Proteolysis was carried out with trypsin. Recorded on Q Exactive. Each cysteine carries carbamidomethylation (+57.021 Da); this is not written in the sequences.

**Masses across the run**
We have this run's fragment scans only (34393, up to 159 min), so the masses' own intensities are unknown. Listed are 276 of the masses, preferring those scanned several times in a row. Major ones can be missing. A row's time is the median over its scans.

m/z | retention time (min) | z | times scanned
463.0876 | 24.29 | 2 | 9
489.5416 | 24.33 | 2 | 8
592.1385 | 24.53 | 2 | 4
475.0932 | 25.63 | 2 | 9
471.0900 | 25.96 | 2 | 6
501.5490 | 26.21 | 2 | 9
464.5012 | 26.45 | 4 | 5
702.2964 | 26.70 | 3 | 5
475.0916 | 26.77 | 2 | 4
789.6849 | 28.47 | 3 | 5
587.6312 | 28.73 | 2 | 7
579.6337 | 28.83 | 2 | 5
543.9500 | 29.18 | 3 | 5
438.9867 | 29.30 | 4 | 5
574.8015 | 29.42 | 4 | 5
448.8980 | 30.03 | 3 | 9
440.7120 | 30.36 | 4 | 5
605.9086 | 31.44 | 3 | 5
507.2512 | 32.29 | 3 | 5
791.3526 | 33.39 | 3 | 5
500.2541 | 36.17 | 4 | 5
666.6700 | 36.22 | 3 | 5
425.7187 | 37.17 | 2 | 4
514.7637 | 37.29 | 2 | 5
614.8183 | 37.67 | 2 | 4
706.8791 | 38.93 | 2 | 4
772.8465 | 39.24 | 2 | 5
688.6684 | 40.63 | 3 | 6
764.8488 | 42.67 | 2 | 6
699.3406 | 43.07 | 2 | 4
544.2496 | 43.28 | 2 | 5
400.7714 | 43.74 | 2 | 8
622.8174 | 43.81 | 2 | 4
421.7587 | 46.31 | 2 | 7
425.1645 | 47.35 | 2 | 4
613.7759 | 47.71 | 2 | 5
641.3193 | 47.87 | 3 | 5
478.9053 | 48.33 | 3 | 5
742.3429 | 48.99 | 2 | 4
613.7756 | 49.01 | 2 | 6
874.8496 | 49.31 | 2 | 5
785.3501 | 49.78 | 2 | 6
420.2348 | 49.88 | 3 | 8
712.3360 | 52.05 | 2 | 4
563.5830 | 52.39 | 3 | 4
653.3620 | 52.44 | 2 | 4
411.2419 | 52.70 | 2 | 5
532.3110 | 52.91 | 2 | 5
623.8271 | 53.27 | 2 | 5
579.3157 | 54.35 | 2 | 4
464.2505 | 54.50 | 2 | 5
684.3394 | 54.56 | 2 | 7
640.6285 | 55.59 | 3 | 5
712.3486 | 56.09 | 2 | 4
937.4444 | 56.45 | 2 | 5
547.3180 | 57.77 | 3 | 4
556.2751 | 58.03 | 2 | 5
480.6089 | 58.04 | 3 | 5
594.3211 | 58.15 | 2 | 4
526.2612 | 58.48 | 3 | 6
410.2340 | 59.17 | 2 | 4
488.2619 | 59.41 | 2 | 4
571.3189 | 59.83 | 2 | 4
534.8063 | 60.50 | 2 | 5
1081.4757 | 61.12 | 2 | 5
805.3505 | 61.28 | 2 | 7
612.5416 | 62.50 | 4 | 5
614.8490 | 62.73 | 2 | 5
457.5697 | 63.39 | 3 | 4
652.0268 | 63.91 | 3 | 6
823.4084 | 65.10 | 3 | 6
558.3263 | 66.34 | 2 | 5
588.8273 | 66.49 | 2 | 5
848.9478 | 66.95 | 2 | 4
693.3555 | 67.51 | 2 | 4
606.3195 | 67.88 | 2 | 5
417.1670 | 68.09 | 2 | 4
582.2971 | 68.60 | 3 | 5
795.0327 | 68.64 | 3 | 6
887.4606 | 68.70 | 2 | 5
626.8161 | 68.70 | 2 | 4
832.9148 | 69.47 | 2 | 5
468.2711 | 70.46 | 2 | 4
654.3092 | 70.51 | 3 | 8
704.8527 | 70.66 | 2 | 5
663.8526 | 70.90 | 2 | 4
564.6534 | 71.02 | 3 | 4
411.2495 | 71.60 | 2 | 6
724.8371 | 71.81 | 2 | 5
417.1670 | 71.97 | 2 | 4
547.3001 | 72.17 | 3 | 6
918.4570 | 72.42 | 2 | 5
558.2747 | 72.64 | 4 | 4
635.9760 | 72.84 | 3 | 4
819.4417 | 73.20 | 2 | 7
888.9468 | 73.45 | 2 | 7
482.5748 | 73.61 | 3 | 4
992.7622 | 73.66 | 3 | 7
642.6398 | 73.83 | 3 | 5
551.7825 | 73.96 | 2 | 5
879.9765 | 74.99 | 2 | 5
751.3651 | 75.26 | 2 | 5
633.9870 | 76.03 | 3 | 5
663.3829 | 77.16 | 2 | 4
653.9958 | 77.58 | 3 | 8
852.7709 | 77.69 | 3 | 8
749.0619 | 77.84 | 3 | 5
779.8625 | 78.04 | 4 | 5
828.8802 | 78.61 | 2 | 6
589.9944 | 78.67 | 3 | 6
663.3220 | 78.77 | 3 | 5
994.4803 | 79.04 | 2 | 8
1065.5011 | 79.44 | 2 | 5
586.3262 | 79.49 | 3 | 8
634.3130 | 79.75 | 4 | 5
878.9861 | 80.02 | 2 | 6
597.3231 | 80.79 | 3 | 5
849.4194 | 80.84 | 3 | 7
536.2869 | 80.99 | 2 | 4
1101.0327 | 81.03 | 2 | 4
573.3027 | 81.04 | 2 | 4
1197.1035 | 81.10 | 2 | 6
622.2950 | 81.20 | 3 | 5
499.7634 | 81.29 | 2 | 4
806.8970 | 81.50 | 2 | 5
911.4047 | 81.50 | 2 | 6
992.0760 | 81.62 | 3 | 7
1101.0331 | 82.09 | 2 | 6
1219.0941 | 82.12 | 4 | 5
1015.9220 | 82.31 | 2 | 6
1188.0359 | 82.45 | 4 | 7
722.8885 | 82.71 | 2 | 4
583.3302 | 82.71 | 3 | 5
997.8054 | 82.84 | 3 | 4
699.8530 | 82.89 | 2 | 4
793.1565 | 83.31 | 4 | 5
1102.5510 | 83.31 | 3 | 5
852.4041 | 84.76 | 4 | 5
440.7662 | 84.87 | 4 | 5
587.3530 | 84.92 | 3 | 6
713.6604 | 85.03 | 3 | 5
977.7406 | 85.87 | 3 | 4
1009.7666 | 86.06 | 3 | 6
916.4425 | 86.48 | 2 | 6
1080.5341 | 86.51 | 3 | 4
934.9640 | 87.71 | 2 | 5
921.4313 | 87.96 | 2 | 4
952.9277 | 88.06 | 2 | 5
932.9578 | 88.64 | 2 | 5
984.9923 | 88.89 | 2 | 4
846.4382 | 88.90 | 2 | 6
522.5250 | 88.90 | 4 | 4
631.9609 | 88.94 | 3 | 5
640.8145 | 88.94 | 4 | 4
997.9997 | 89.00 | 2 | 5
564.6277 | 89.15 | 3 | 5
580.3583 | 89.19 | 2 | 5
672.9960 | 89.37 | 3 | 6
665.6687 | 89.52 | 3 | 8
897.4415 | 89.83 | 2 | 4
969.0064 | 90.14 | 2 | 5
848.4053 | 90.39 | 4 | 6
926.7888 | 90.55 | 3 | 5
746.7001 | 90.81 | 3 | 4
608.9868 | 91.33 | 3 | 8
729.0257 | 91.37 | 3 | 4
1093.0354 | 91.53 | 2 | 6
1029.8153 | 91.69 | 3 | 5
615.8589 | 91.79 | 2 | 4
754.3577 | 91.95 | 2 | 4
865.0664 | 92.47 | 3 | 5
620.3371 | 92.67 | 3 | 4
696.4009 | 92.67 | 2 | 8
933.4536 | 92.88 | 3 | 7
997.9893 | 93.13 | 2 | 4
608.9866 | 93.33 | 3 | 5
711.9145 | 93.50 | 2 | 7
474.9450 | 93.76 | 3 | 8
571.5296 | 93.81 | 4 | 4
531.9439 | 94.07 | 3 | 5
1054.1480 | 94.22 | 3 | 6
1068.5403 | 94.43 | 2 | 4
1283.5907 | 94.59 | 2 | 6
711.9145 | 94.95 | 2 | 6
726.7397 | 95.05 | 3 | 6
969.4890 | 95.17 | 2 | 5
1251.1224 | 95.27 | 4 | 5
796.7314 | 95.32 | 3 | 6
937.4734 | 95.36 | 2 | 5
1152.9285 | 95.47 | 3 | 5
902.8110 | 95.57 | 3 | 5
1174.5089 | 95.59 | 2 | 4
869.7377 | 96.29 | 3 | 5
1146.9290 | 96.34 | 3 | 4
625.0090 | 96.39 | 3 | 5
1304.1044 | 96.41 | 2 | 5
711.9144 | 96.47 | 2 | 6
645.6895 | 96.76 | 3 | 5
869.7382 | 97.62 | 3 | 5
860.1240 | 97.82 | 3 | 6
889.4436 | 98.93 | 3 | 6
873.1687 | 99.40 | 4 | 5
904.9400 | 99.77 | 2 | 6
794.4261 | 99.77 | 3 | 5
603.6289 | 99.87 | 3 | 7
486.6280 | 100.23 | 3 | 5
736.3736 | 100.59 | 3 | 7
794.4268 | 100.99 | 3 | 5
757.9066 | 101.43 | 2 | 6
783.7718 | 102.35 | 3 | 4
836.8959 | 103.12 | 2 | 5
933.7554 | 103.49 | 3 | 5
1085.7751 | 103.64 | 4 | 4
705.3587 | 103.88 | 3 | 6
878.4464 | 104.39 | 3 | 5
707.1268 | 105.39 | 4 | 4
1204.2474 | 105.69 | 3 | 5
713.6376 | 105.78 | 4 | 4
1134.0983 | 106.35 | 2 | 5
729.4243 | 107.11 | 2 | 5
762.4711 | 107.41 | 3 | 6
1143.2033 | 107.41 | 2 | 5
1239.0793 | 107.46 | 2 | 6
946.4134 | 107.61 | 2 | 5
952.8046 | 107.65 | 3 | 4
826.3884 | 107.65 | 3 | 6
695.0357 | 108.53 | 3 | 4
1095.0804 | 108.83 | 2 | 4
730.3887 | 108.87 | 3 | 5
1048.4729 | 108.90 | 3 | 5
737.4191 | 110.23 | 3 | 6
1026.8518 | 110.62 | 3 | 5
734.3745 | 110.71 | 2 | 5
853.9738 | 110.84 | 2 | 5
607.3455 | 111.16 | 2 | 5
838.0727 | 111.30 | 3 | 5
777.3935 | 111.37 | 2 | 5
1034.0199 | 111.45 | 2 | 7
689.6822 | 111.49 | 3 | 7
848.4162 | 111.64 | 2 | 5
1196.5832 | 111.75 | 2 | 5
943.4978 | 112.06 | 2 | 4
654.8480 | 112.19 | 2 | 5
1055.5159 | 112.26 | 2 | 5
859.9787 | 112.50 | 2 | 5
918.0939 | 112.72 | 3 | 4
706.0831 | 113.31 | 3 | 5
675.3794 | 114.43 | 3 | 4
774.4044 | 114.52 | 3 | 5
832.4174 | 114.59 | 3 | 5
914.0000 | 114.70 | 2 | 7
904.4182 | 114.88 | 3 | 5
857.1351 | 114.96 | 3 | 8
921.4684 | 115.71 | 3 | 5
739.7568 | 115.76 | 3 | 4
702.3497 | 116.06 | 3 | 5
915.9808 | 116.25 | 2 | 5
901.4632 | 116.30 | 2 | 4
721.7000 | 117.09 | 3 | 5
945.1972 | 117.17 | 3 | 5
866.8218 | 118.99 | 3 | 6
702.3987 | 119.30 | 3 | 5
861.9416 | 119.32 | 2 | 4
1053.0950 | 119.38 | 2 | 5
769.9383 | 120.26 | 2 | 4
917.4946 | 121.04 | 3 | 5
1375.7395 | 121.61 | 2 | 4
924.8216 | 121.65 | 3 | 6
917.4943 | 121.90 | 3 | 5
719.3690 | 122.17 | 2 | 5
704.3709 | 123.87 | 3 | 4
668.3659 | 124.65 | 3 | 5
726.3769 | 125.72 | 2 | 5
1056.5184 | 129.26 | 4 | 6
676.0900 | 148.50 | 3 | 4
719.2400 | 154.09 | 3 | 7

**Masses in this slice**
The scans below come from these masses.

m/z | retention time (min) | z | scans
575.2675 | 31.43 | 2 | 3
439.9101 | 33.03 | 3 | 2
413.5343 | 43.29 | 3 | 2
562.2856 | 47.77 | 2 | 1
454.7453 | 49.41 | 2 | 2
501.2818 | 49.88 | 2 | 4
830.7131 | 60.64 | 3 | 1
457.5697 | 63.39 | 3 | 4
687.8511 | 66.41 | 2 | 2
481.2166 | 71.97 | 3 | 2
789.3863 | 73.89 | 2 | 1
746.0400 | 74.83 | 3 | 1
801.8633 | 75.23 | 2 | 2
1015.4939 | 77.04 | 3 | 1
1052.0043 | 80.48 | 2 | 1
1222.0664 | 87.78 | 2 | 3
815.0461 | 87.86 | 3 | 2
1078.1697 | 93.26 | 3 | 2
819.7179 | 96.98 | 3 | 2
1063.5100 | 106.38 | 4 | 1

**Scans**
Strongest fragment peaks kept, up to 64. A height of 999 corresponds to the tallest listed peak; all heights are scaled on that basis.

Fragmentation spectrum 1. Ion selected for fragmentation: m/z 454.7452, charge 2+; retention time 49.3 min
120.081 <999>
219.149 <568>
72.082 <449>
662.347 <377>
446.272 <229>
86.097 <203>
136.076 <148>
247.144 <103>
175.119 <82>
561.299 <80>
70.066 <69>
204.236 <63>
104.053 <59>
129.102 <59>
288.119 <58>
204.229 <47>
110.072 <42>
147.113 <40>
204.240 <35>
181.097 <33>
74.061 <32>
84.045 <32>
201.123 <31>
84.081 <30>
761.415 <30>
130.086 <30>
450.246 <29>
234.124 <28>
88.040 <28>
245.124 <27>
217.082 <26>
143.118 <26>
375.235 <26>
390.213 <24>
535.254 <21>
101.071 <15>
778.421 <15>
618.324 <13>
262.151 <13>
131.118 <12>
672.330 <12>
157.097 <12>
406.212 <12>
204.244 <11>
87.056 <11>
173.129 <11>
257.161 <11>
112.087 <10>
Likeliest peptide: FVTDALSR
How sure: 99%
Explained peaks: 175.119 (y1); 262.151 (y2); 375.235 (y3); 446.272 (y4); 561.299 (y5); 662.347 (y6); 761.415 (y7); 247.144 (b2); 245.124 (y2-17); 219.149 (a2); 173.129 (internal-VT-28); 201.123 (internal-VT); 217.082 (internal-TD); 288.119 (internal-TDA); 72.082 (immonium V); 74.061 (immonium T); 86.097 (immonium L/I); 88.040 (immonium D); 112.087 (immonium R-17); 120.081 (immonium F)

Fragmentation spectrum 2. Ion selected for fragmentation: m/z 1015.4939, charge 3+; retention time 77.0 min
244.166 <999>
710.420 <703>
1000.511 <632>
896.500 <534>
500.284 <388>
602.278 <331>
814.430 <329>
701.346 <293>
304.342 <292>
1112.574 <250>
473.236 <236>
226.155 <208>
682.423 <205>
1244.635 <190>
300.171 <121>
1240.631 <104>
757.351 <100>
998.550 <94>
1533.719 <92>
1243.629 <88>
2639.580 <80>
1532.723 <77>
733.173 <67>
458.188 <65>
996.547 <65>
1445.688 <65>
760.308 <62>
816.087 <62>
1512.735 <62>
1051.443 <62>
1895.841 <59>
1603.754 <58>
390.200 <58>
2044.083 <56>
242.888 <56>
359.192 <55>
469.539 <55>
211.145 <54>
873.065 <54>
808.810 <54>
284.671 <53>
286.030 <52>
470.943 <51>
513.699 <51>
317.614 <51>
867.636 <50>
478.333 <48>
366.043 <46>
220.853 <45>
Likeliest peptide: IRETPIWTDQGSGASSDGSVWLVENDPK
How sure: 99%
Explained peaks: 244.166 (y2); 359.192 (y3); 473.236 (y4); 602.278 (y5); 701.346 (y6); 814.430 (y7); 1000.511 (y8); 1243.629 (y11); 1445.688 (y13); 1532.723 (y14); 1603.754 (y15); 500.284 (b4); 710.420 (b6); 896.500 (b7); 1112.574 (b9); 1240.631 (b10); 1512.735 (b14); 226.155 (y2-18); 682.423 (a6); 211.145 (internal-PI); 300.171 (internal-IW); 458.188 (internal-VEND); 1533.719 (y14 isotope)

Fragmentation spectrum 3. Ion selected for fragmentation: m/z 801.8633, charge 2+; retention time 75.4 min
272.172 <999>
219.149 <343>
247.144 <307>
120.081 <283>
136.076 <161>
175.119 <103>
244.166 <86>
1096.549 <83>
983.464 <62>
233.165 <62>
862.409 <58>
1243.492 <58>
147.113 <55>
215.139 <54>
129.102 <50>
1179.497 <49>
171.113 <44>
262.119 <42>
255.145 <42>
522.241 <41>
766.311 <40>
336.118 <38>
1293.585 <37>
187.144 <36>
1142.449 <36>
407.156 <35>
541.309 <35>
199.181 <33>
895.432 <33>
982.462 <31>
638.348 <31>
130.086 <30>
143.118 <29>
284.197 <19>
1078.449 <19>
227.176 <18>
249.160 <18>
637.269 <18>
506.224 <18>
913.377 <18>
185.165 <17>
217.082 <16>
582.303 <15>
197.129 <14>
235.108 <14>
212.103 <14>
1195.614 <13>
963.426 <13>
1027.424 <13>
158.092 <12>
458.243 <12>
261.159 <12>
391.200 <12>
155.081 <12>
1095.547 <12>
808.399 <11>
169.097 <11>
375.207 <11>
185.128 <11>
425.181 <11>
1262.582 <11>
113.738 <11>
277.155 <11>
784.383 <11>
Likeliest peptide: VFITDNFEDM[Oxidation]MPK
How sure: 50%
Next best: VFITDNFEDMM[Oxidation]PK (45%)
Explained peaks under the best match: 147.113 (y1); 244.166 (y2); 375.207 (y3); 522.241 (y4); 637.269 (y5); 766.311 (y6); 913.377 (y7); 1027.424 (y8); 1142.449 (y9); 1243.492 (y10); 247.144 (b2); 129.102 (y1-18); 130.086 (y1-17); 458.243 (y4-64); 963.426 (y8-64); 1078.449 (y9-64); 1179.497 (y10-64); 219.149 (a2); 120.081 (immonium F)

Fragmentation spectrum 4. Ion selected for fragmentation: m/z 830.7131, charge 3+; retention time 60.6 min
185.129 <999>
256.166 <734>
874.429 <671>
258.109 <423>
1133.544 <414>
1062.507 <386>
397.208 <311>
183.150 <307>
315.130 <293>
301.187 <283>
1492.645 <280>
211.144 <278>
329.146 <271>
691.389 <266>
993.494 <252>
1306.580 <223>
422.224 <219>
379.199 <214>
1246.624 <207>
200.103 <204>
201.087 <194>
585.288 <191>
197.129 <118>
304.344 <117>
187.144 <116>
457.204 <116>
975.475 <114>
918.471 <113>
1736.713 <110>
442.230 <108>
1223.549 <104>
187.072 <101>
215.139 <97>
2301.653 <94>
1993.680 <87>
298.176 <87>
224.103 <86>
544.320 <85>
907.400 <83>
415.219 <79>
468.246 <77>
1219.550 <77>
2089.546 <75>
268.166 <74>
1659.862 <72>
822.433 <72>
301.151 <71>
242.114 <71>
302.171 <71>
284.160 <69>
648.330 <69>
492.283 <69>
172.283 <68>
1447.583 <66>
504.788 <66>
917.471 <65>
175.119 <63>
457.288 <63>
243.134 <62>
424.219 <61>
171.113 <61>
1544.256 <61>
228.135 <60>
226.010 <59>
Likeliest peptide: AIAADAQIEDGPDDDGNMFSRPGK
How sure: 99%
Explained peaks: 301.187 (y3); 457.288 (y4); 544.320 (y5); 691.389 (y6); 822.433 (y7); 993.494 (y9); 1223.549 (y11); 1492.645 (y14); 1736.713 (y16); 185.129 (b2); 256.166 (b3); 442.230 (b5); 284.160 (y3-17); 918.471 (y8-18); 975.475 (y9-18); 424.219 (b5-18); 258.109 (internal-AAD); 315.130 (internal-DAQ); 329.146 (internal-AADA)

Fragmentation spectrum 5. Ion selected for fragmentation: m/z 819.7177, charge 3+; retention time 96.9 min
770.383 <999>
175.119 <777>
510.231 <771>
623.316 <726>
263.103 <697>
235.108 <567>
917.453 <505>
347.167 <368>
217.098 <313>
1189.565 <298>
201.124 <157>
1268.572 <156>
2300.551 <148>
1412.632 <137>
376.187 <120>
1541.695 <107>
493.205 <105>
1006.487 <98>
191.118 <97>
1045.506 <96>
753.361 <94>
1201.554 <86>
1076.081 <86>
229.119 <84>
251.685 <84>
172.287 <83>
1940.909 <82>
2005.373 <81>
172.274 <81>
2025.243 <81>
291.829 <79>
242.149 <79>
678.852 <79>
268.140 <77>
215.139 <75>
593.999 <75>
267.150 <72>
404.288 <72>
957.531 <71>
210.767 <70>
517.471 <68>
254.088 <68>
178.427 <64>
Likeliest peptide: FDLTDIREYDGSQFFLYGDR
How sure: 99%
Explained peaks: 175.119 (y1); 347.167 (y3); 510.231 (y4); 623.316 (y5); 770.383 (y6); 917.453 (y7); 1045.506 (y8); 1189.565 (y10); 263.103 (b2); 376.187 (b3); 1268.572 (b10); 1412.632 (b12); 493.205 (y4-17); 753.361 (y6-17); 235.108 (a2); 201.124 (internal-DL-28); 215.139 (internal-LT); 229.119 (internal-DL)

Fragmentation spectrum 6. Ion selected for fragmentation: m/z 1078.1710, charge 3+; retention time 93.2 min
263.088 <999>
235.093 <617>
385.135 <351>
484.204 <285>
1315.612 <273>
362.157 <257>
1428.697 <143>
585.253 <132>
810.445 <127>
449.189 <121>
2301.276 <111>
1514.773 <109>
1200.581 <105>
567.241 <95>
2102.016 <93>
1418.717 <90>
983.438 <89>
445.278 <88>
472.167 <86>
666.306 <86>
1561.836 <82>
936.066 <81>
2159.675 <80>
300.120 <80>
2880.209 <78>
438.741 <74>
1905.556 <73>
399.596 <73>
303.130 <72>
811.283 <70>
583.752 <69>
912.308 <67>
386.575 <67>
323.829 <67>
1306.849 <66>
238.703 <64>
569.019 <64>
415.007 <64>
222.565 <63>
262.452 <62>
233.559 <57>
Likeliest peptide: MMVSPDGDVTVTNDGATILDMMQVEHQVAK
How sure: 90%
Explained peaks: 445.278 (y4); 810.445 (y7); 1200.581 (y10); 1315.612 (y11); 1428.697 (y12); 263.088 (b2); 362.157 (b3); 449.189 (b4); 235.093 (a2); 300.120 (internal-SPD); 385.135 (internal-PDGD); 484.204 (internal-PDGDV); 585.253 (internal-PDGDVT)

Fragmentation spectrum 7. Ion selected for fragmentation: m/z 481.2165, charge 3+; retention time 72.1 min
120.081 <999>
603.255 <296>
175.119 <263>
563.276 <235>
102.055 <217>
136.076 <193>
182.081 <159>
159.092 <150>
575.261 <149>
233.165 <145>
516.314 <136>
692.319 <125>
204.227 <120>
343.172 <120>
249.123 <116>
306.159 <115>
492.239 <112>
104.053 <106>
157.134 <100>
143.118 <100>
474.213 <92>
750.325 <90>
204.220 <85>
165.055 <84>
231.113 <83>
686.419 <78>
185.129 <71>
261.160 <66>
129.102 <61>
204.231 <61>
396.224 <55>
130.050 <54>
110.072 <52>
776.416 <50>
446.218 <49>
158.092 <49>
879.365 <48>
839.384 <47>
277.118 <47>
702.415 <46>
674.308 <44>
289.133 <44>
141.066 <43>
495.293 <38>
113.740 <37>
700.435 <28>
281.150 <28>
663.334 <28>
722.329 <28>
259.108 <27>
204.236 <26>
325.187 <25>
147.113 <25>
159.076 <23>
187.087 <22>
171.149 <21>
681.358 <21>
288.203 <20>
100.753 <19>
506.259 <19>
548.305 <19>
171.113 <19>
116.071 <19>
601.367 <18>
Likeliest peptide: RGEMEFEAWMR
How sure: 99%
Explained peaks: 175.119 (y1); 306.159 (y2); 492.239 (y3); 563.276 (y4); 692.319 (y5); 839.384 (y6); 343.172 (b3); 474.213 (b4); 603.255 (b5); 750.325 (b6); 879.365 (b7); 158.092 (y1-17); 289.133 (y2-17); 674.308 (y5-18); 446.218 (a4); 575.261 (a5); 722.329 (a6); 249.123 (internal-EF-28); 259.108 (internal-EF-18); 277.118 (internal-EF); 102.055 (immonium E); 104.053 (immonium M); 120.081 (immonium F); 159.092 (immonium W)

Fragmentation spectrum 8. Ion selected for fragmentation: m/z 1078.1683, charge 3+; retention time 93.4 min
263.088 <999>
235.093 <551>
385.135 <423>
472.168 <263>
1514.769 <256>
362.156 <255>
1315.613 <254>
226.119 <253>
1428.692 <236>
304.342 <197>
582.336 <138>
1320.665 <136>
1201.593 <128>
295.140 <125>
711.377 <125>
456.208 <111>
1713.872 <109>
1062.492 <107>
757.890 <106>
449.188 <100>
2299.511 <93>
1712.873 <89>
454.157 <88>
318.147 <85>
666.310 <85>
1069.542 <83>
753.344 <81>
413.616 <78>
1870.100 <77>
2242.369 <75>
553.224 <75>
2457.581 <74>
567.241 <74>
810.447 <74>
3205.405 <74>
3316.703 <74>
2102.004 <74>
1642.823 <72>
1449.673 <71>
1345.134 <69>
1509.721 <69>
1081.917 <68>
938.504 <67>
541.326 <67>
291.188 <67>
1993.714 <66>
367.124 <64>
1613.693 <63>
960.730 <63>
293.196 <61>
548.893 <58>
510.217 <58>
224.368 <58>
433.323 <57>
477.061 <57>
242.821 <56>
The same precursor as scan 6 and at about the same time. Recurring here: that scan's b2, b3, b4, y7, y11 and y12.
Likeliest peptide: MMVSPDGDVTVTNDGATILDMMQVEHQVAK
How sure: 90%
Explained peaks: 582.336 (y5); 711.377 (y6); 810.447 (y7); 938.504 (y8); 1069.542 (y9); 1315.613 (y11); 1428.692 (y12); 1642.823 (y14); 1713.872 (y15); 263.088 (b2); 362.156 (b3); 449.188 (b4); 235.093 (a2); 318.147 (internal-MVS); 385.135 (internal-PDGD)

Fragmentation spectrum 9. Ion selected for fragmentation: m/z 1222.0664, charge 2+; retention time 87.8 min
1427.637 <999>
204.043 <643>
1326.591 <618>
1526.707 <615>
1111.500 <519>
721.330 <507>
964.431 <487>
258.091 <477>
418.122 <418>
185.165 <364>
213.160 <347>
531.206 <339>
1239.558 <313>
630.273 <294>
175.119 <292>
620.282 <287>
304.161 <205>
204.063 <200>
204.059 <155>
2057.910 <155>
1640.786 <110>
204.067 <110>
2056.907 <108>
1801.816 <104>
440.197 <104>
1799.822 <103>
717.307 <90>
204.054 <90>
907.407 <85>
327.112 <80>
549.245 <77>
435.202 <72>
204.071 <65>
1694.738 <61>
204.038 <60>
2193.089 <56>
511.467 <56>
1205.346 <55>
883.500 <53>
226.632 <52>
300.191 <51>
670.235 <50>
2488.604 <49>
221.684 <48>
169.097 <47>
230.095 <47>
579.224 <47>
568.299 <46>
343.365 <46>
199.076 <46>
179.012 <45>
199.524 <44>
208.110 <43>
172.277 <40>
Likeliest peptide: LVSSPCCIVTSQFGWTANMER
How sure: 99%
Explained peaks: 175.119 (y1); 304.161 (y2); 435.202 (y3); 549.245 (y4); 620.282 (y5); 721.330 (y6); 907.407 (y7); 964.431 (y8); 1111.500 (y9); 1239.558 (y10); 1326.591 (y11); 1427.637 (y12); 1526.707 (y13); 1799.822 (y15); 2056.907 (y17); 213.160 (b2); 300.191 (b3); 185.165 (a2); 230.095 (internal-PC-28); 258.091 (internal-PC); 418.122 (internal-PCC); 531.206 (internal-PCCI); 630.273 (internal-PCCIV); 2057.910 (y17 isotope)

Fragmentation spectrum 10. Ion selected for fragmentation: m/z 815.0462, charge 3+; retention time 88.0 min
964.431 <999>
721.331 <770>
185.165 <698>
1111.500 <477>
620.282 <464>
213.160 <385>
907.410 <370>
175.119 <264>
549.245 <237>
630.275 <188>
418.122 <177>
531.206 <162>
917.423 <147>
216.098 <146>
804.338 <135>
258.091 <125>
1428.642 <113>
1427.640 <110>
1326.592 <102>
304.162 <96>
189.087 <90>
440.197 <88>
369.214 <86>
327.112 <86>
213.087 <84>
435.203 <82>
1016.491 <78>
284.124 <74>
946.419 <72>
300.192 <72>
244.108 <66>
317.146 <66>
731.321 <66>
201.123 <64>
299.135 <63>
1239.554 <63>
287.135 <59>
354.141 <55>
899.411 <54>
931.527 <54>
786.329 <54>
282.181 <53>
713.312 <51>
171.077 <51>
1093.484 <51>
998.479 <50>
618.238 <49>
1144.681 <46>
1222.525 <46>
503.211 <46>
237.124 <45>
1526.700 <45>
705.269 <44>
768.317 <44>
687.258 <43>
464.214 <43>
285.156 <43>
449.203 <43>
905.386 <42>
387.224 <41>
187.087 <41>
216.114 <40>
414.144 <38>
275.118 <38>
The same neutral mass as scan 9, in a different charge state and at about the same time. Shared peaks include scan 9's y6, y7, y8, y9, y10, y11, y12 and y13.
Likeliest peptide: LVSSPCCIVTSQFGWTANMER
How sure: 99%
Explained peaks: 175.119 (y1); 304.162 (y2); 435.203 (y3); 549.245 (y4); 620.282 (y5); 721.331 (y6); 907.410 (y7); 964.431 (y8); 1111.500 (y9); 1239.554 (y10); 1326.592 (y11); 1427.640 (y12); 1526.700 (y13); 213.160 (b2); 300.192 (b3); 387.224 (b4); 804.338 (b7); 917.423 (b8); 1016.491 (b9); 287.135 (y2-17); 946.419 (y8-18); 1093.484 (y9-18); 1222.525 (y10-17); 282.181 (b3-18); 369.214 (b4-18); 786.329 (b7-18); 899.411 (b8-18); 998.479 (b9-18); 185.165 (a2); 171.077 (internal-TS-18); 189.087 (internal-TS); 201.123 (internal-VT); 216.098 (internal-SQ); 216.114 (internal-GW-28); 244.108 (internal-GW); 258.091 (internal-PC); 299.135 (internal-TSQ-18); 317.146 (internal-TSQ); 418.122 (internal-PCC); 464.214 (internal-TSQF); 531.206 (internal-PCCI); 630.275 (internal-PCCIV); 731.321 (internal-PCCIVT); 1428.642 (y12 isotope)

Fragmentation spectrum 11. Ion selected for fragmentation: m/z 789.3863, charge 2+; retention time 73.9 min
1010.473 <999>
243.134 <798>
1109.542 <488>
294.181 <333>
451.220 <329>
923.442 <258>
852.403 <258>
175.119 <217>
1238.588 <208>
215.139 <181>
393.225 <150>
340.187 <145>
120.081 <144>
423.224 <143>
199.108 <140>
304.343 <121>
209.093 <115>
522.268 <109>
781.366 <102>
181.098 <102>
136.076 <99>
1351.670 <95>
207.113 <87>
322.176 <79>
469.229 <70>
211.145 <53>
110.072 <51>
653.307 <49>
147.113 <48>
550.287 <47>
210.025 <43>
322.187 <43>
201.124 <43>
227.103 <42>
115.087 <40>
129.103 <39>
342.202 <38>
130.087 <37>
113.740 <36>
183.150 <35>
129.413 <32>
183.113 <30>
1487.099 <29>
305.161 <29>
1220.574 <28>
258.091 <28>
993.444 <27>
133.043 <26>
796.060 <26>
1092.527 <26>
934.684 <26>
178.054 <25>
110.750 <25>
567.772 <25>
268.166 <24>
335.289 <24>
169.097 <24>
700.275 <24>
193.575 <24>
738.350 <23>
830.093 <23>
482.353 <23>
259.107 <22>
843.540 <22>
Likeliest peptide: EPLEVSAAQMEAFR
How sure: 99%
Explained peaks: 175.119 (y1); 322.187 (y2); 393.225 (y3); 522.268 (y4); 653.307 (y5); 781.366 (y6); 852.403 (y7); 923.442 (y8); 1010.473 (y9); 1109.542 (y10); 1238.588 (y11); 1351.670 (y12); 227.103 (b2); 340.187 (b3); 469.229 (b4); 305.161 (y2-17); 993.444 (y9-17); 1220.574 (y11-18); 209.093 (b2-18); 322.176 (b3-18); 451.220 (b4-18); 550.287 (b5-18); 199.108 (a2); 183.150 (internal-PL-28); 211.145 (internal-PL); 215.139 (internal-LE-28); 243.134 (internal-LE); 342.202 (internal-LEV); 120.081 (immonium F)

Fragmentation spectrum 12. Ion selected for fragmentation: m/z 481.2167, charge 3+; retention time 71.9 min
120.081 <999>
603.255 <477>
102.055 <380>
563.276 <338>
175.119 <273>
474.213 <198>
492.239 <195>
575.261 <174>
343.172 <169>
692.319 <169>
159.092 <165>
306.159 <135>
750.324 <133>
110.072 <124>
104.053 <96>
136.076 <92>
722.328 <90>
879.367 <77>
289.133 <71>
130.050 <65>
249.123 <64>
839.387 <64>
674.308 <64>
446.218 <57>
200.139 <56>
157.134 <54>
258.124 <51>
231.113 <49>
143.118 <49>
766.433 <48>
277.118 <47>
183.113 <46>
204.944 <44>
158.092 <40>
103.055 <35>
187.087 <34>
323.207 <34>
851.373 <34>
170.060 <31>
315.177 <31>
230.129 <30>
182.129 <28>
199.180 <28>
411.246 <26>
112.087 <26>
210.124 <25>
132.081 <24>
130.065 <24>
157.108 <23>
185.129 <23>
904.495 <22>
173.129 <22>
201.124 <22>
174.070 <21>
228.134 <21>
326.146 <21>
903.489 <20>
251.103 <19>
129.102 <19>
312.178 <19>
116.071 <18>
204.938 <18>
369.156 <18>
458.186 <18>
The same precursor as scan 7 and at about the same time. The peaks in common include scan 7's b6, b7, y1, y2, y3, y4, y5 and y6.
Likeliest peptide: RGEMEFEAWMR
How sure: 99%
Explained peaks: 175.119 (y1); 306.159 (y2); 492.239 (y3); 563.276 (y4); 692.319 (y5); 839.387 (y6); 343.172 (b3); 474.213 (b4); 603.255 (b5); 750.324 (b6); 879.367 (b7); 157.108 (y1-18); 158.092 (y1-17); 289.133 (y2-17); 674.308 (y5-18); 326.146 (b3-17); 315.177 (a3); 446.218 (a4); 575.261 (a5); 722.328 (a6); 851.373 (a7); 230.129 (internal-AW-28); 249.123 (internal-EF-28); 258.124 (internal-AW); 277.118 (internal-EF); 102.055 (immonium E); 104.053 (immonium M); 112.087 (immonium R-17); 120.081 (immonium F); 159.092 (immonium W)

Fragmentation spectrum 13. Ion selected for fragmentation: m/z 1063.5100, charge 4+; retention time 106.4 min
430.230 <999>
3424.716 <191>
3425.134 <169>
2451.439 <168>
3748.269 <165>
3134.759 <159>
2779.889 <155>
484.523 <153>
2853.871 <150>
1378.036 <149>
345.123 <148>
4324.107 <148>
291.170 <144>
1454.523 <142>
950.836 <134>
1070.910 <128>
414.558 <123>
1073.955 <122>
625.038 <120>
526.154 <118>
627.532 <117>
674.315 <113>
Likeliest peptide: unknown

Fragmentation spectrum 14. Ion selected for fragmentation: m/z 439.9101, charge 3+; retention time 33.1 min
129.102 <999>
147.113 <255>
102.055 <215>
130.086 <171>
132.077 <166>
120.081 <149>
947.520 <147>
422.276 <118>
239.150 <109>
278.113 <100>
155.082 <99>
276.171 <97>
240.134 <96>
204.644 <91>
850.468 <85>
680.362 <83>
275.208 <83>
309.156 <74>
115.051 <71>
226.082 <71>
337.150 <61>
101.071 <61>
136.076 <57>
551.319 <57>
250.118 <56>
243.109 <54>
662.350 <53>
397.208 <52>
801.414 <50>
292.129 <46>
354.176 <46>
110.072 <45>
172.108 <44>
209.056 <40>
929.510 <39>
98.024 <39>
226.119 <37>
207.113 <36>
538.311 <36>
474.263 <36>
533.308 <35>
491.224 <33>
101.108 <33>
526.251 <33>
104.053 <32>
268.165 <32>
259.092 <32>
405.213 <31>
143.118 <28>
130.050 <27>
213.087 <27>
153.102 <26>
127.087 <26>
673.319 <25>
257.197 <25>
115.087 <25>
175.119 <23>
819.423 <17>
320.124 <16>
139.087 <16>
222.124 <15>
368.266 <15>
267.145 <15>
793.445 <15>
Likeliest peptide: NQKPGLEEFKK
How sure: 99%
Explained peaks: 147.113 (y1); 275.208 (y2); 422.276 (y3); 551.319 (y4); 680.362 (y5); 793.445 (y6); 850.468 (y7); 947.520 (y8); 474.263 (y8^2+); 538.311 (y9^2+); 243.109 (b2); 129.102 (y1-18); 130.086 (y1-17); 257.197 (y2-18); 533.308 (y4-18); 662.350 (y5-18); 929.510 (y8-18); 226.082 (b2-17); 354.176 (b3-17); 226.119 (b4-17^2+); 268.165 (internal-PGL); 397.208 (internal-PGLE); 405.213 (internal-EFK); 526.251 (internal-PGLEE); 673.319 (internal-PGLEEF); 101.071 (immonium Q); 101.108 (immonium K); 102.055 (immonium E); 120.081 (immonium F)

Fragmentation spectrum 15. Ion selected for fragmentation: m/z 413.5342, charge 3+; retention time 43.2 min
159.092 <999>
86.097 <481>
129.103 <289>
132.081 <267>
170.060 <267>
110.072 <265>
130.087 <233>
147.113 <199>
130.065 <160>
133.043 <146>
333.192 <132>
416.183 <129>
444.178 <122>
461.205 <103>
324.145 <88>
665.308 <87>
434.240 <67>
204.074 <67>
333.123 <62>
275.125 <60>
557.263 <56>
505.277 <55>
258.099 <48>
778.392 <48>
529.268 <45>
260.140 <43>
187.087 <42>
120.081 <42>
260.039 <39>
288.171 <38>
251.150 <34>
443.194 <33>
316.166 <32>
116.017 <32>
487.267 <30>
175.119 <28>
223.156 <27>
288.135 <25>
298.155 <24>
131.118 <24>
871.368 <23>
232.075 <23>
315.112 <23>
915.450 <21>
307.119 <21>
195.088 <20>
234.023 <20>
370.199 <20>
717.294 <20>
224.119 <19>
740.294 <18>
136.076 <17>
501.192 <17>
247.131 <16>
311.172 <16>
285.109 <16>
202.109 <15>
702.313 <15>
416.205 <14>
Likeliest peptide: WHHICATWK
How sure: 99%
Explained peaks: 147.113 (y1); 333.192 (y2); 434.240 (y3); 505.277 (y4); 665.308 (y5); 778.392 (y6); 915.450 (y7); 324.145 (b2); 461.205 (b3); 129.103 (y1-18); 130.087 (y1-17); 316.166 (y2-17); 487.267 (y4-18); 443.194 (b3-18); 223.156 (internal-HI-28); 232.075 (internal-CA); 247.131 (internal-HH-28); 251.150 (internal-HI); 260.140 (internal-TW-28); 275.125 (internal-HH); 288.135 (internal-TW); 315.112 (internal-CAT-18); 333.123 (internal-CAT); 86.097 (immonium L/I); 110.072 (immonium H); 133.043 (immonium C(cam)); 159.092 (immonium W)

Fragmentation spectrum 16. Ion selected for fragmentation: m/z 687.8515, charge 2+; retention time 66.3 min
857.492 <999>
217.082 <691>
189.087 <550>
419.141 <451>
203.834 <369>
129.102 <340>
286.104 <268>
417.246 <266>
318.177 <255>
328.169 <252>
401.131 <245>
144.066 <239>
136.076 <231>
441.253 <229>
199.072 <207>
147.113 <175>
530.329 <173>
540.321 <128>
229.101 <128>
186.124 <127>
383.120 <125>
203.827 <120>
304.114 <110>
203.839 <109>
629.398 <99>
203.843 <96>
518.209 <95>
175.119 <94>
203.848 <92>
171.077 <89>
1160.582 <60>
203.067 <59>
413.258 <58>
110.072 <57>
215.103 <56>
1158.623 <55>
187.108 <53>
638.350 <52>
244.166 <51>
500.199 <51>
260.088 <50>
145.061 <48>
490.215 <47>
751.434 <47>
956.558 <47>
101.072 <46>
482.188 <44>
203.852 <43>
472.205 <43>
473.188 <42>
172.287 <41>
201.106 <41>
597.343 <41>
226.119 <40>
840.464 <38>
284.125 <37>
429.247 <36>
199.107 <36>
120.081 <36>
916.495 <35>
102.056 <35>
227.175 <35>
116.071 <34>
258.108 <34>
Likeliest peptide: DTSDVPMVLVGNK
How sure: 99%
Explained peaks: 147.113 (y1); 318.177 (y3); 417.246 (y4); 530.329 (y5); 629.398 (y6); 857.492 (y8); 429.247 (y8^2+); 956.558 (y9); 1158.623 (y11); 217.082 (b2); 304.114 (b3); 419.141 (b4); 518.209 (b5); 129.102 (y1-18); 840.464 (y8-17); 199.072 (b2-18); 286.104 (b3-18); 401.131 (b4-18); 500.199 (b5-18); 189.087 (a2); 490.215 (a5); 187.108 (internal-DV-28); 201.106 (internal-PM-28); 203.067 (internal-SD); 215.103 (internal-DV); 229.101 (internal-PM); 328.169 (internal-VPM); 441.253 (internal-PMVL); 540.321 (internal-PMVLV); 597.343 (internal-PMVLVG)

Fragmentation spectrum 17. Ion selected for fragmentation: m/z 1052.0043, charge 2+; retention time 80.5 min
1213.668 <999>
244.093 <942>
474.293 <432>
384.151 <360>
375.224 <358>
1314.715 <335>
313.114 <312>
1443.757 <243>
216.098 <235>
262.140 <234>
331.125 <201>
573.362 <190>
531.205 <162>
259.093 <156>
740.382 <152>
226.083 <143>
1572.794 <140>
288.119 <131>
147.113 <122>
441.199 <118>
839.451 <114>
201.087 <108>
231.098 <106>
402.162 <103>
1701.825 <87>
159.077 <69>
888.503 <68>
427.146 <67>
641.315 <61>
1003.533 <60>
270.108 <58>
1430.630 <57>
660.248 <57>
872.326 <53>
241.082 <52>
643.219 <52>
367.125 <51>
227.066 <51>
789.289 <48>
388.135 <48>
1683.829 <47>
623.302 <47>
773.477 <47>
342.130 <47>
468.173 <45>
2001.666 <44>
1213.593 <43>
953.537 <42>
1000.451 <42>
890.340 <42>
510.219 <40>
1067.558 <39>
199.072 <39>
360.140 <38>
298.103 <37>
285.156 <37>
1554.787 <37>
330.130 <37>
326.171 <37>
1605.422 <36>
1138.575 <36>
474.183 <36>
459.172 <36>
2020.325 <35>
Likeliest peptide: NESAEEETPLDDSLVVLDK
How sure: 99%
Explained peaks: 147.113 (y1); 262.140 (y2); 375.224 (y3); 474.293 (y4); 573.362 (y5); 773.477 (y7); 888.503 (y8); 1003.533 (y9); 1213.668 (y11); 1314.715 (y12); 1443.757 (y13); 1572.794 (y14); 244.093 (b2); 331.125 (b3); 402.162 (b4); 531.205 (b5); 660.248 (b6); 789.289 (b7); 890.340 (b8); 1554.787 (y14-18); 1683.829 (y15-18); 226.083 (b2-18); 227.066 (b2-17); 313.114 (b3-18); 384.151 (b4-18); 643.219 (b6-17); 872.326 (b8-18); 216.098 (a2); 159.077 (internal-SA); 201.087 (internal-AE); 231.098 (internal-ET); 241.082 (internal-EE-18); 259.093 (internal-EE); 270.108 (internal-ESA-18); 288.119 (internal-ESA); 326.171 (internal-PLD); 330.130 (internal-AEE); 342.130 (internal-EET-18); 360.140 (internal-EET); 388.135 (internal-EEE); 441.199 (internal-PLDD); 459.172 (internal-AEEE); 641.315 (internal-PLDDSL)

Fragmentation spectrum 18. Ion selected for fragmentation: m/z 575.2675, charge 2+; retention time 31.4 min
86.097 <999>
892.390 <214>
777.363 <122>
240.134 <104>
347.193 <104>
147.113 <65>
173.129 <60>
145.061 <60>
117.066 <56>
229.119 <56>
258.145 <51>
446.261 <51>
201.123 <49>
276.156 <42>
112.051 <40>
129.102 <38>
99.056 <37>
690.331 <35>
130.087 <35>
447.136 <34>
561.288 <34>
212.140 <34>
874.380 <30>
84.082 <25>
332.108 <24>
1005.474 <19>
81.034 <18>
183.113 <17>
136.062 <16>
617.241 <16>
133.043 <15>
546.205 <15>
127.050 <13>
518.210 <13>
Likeliest peptide: GSIDSEDVAEK
How sure: 99%
Explained peaks: 147.113 (y1); 276.156 (y2); 347.193 (y3); 446.261 (y4); 561.288 (y5); 690.331 (y6); 777.363 (y7); 892.390 (y8); 1005.474 (y9); 145.061 (b2); 258.145 (b3); 874.380 (b9); 129.102 (y1-18); 130.087 (y1-17); 127.050 (b2-18); 240.134 (b3-18); 117.066 (a2); 173.129 (internal-SI-28); 183.113 (internal-SI-18); 201.123 (internal-SI); 229.119 (internal-ID); 332.108 (internal-DSE); 447.136 (internal-DSED); 84.082 (immonium K-17); 86.097 (immonium L/I)

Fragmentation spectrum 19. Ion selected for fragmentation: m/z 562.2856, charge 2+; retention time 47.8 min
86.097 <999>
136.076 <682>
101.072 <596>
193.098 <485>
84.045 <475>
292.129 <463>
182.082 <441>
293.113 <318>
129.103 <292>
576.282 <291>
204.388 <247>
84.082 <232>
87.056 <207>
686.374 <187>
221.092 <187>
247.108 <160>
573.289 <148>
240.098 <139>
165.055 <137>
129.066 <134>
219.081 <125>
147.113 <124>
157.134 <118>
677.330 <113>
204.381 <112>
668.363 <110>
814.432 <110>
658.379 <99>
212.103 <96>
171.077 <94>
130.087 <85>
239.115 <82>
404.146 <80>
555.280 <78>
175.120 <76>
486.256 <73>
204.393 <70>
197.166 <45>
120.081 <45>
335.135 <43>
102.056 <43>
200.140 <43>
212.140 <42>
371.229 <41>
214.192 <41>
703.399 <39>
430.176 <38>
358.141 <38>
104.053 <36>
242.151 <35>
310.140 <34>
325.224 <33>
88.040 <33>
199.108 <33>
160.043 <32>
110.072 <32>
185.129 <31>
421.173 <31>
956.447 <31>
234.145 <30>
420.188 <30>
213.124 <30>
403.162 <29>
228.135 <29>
Likeliest peptide: KLEDSIQQY
How sure: 99%
Explained peaks: 182.082 (y1); 310.140 (y2); 371.229 (b3); 486.256 (b4); 573.289 (b5); 686.374 (b6); 814.432 (b7); 292.129 (y2-18); 293.113 (y2-17); 420.188 (y3-18); 421.173 (y3-17); 555.280 (b5-18); 668.363 (b6-18); 214.192 (a2); 658.379 (a6); 84.045 (immonium E-18); 84.082 (immonium K-17); 86.097 (immonium L/I); 88.040 (immonium D); 101.072 (immonium Q); 102.056 (immonium E); 136.076 (immonium Y)

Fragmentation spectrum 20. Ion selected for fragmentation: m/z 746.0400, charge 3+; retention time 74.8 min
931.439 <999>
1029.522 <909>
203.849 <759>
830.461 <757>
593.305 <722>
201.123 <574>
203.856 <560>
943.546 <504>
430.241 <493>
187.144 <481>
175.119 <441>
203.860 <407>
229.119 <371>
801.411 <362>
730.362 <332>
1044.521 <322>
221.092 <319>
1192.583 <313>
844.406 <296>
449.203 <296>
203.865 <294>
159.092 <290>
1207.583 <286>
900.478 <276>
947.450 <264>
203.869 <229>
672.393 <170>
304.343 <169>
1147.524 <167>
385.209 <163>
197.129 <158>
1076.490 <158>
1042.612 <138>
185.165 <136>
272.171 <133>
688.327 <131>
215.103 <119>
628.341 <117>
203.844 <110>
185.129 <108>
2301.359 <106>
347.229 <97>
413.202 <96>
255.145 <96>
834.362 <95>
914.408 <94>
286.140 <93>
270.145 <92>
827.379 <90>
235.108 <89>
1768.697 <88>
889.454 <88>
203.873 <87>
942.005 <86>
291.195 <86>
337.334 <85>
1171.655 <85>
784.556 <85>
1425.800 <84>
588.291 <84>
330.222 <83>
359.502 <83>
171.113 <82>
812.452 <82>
Likeliest peptide: TISRDDLVEYISNHYSAPR
How sure: 99%
Explained peaks: 175.119 (y1); 272.171 (y2); 430.241 (y4); 593.305 (y5); 730.362 (y6); 844.406 (y7); 931.439 (y8); 1044.521 (y9); 1207.583 (y10); 688.327 (b6); 801.411 (b7); 900.478 (b8); 1029.522 (b9); 1192.583 (b10); 947.450 (b16^2+); 255.145 (y2-17); 827.379 (y7-17); 914.408 (y8-17); 197.129 (b2-18); 187.144 (a2); 201.123 (internal-IS); 229.119 (internal-DL)

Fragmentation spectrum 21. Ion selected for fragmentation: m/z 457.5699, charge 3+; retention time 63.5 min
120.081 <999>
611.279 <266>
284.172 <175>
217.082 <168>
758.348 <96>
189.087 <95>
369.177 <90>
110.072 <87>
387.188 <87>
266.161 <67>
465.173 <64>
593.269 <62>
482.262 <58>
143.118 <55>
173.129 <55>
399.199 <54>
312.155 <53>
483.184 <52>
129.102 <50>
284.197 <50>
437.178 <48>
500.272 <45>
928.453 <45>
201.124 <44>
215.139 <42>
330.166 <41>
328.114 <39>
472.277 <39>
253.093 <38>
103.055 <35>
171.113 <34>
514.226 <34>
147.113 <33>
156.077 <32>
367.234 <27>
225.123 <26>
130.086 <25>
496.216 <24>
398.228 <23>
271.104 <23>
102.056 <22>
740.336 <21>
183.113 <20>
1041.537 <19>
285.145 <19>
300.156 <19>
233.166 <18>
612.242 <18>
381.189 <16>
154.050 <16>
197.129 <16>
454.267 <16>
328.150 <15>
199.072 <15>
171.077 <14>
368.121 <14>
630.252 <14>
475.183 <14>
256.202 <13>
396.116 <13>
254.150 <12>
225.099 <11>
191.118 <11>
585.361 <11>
Likeliest peptide: ITDLGIFPDDHK
How sure: 99%
Explained peaks: 147.113 (y1); 284.172 (y2); 399.199 (y3); 514.226 (y4); 611.279 (y5); 758.348 (y6); 928.453 (y8); 1041.537 (y9); 215.139 (b2); 330.166 (b3); 500.272 (b5); 129.102 (y1-18); 130.086 (y1-17); 266.161 (y2-18); 381.189 (y3-18); 496.216 (y4-18); 593.269 (y5-18); 740.336 (y6-18); 197.129 (b2-18); 312.155 (b3-18); 482.262 (b5-18); 472.277 (a5); 143.118 (internal-LG-28); 171.113 (internal-LG); 189.087 (internal-TD-28); 199.072 (internal-TD-18); 217.082 (internal-TD); 225.099 (internal-DH-28); 253.093 (internal-DH); 284.197 (internal-LGI); 328.114 (internal-PDD); 368.121 (internal-DDH); 387.188 (internal-TDLG); 465.173 (internal-PDDH); 475.183 (internal-FPDD); 110.072 (immonium H); 120.081 (immonium F)

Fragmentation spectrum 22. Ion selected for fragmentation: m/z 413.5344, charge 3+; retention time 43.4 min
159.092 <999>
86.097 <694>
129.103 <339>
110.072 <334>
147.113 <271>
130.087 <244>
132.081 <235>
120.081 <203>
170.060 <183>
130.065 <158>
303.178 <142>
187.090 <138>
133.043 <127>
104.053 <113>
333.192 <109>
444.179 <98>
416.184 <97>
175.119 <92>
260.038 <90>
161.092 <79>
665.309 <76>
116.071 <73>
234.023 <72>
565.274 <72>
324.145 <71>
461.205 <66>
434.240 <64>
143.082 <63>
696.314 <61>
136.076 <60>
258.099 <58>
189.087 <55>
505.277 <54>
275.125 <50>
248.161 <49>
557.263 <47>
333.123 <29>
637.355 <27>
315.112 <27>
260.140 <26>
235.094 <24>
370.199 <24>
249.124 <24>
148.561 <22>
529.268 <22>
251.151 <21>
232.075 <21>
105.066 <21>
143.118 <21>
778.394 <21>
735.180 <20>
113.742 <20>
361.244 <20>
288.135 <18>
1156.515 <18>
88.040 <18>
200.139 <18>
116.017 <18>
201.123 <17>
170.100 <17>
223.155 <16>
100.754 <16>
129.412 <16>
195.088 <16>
The same precursor as scan 15 and at about the same time. Recurring here: scan 15's b2, b3, y1, y2, y3, y4, y5 and y6.
Likeliest peptide: WHHICATWK
How sure: 99%
Explained peaks: 147.113 (y1); 333.192 (y2); 434.240 (y3); 505.277 (y4); 665.309 (y5); 778.394 (y6); 324.145 (b2); 461.205 (b3); 129.103 (y1-18); 130.087 (y1-17); 223.155 (internal-HI-28); 232.075 (internal-CA); 251.151 (internal-HI); 260.140 (internal-TW-28); 275.125 (internal-HH); 288.135 (internal-TW); 315.112 (internal-CAT-18); 333.123 (internal-CAT); 86.097 (immonium L/I); 110.072 (immonium H); 133.043 (immonium C(cam)); 159.092 (immonium W)

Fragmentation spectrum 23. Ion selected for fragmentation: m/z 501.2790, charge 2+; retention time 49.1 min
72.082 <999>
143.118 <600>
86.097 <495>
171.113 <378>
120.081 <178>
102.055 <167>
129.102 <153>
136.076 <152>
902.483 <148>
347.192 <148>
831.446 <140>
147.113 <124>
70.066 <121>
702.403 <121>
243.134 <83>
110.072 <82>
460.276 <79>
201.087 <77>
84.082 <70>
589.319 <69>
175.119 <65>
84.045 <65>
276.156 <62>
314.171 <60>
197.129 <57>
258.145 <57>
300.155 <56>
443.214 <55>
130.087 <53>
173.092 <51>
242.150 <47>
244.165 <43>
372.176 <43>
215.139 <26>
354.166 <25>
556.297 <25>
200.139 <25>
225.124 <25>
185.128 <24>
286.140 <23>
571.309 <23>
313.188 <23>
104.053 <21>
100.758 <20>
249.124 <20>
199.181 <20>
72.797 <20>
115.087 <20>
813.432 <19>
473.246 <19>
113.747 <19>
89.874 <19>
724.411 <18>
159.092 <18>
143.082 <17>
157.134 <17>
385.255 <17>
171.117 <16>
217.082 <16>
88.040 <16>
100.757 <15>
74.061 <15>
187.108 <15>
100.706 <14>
Likeliest peptide: VAELELAEK
How sure: 99%
Explained peaks: 147.113 (y1); 276.156 (y2); 347.192 (y3); 460.276 (y4); 589.319 (y5); 702.403 (y6); 831.446 (y7); 902.483 (y8); 171.113 (b2); 300.155 (b3); 129.102 (y1-18); 130.087 (y1-17); 258.145 (y2-18); 571.309 (y5-18); 813.432 (y7-18); 143.118 (a2); 157.134 (internal-LA-28); 173.092 (internal-AE-28); 185.128 (internal-LA); 201.087 (internal-AE); 215.139 (internal-EL-28); 225.124 (internal-EL-18); 243.134 (internal-EL); 314.171 (internal-AEL); 354.166 (internal-ELE-18); 372.176 (internal-ELE); 443.214 (internal-AELE); 72.082 (immonium V); 84.045 (immonium E-18); 84.082 (immonium K-17); 86.097 (immonium L/I); 102.055 (immonium E)

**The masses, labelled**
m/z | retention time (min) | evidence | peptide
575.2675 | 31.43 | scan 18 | GSIDSEDVAEK
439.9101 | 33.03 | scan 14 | NQKPGLEEFKK
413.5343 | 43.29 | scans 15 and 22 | WHHICATWK
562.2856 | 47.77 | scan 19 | KLEDSIQQY
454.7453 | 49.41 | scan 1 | FVTDALSR
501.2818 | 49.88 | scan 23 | VAELELAEK
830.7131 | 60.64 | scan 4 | AIAADAQIEDGPDDDGNMFSRPGK
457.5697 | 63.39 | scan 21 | ITDLGIFPDDHK
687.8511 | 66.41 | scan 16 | DTSDVPMVLVGNK
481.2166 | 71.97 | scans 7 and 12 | RGEMEFEAWMR
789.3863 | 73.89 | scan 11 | EPLEVSAAQMEAFR
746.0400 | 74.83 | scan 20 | TISRDDLVEYISNHYSAPR
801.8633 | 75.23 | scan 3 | VFITDNFEDM[Oxidation]MPK (site uncertain)
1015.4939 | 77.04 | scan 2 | IRETPIWTDQGSGASSDGSVWLVENDPK
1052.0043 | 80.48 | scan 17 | NESAEEETPLDDSLVVLDK
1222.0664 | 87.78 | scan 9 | LVSSPCCIVTSQFGWTANMER
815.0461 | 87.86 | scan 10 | LVSSPCCIVTSQFGWTANMER
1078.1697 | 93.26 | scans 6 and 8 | MMVSPDGDVTVTNDGATILDMMQVEHQVAK
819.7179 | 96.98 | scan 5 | FDLTDIREYDGSQFFLYGDR
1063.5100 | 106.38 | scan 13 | unknown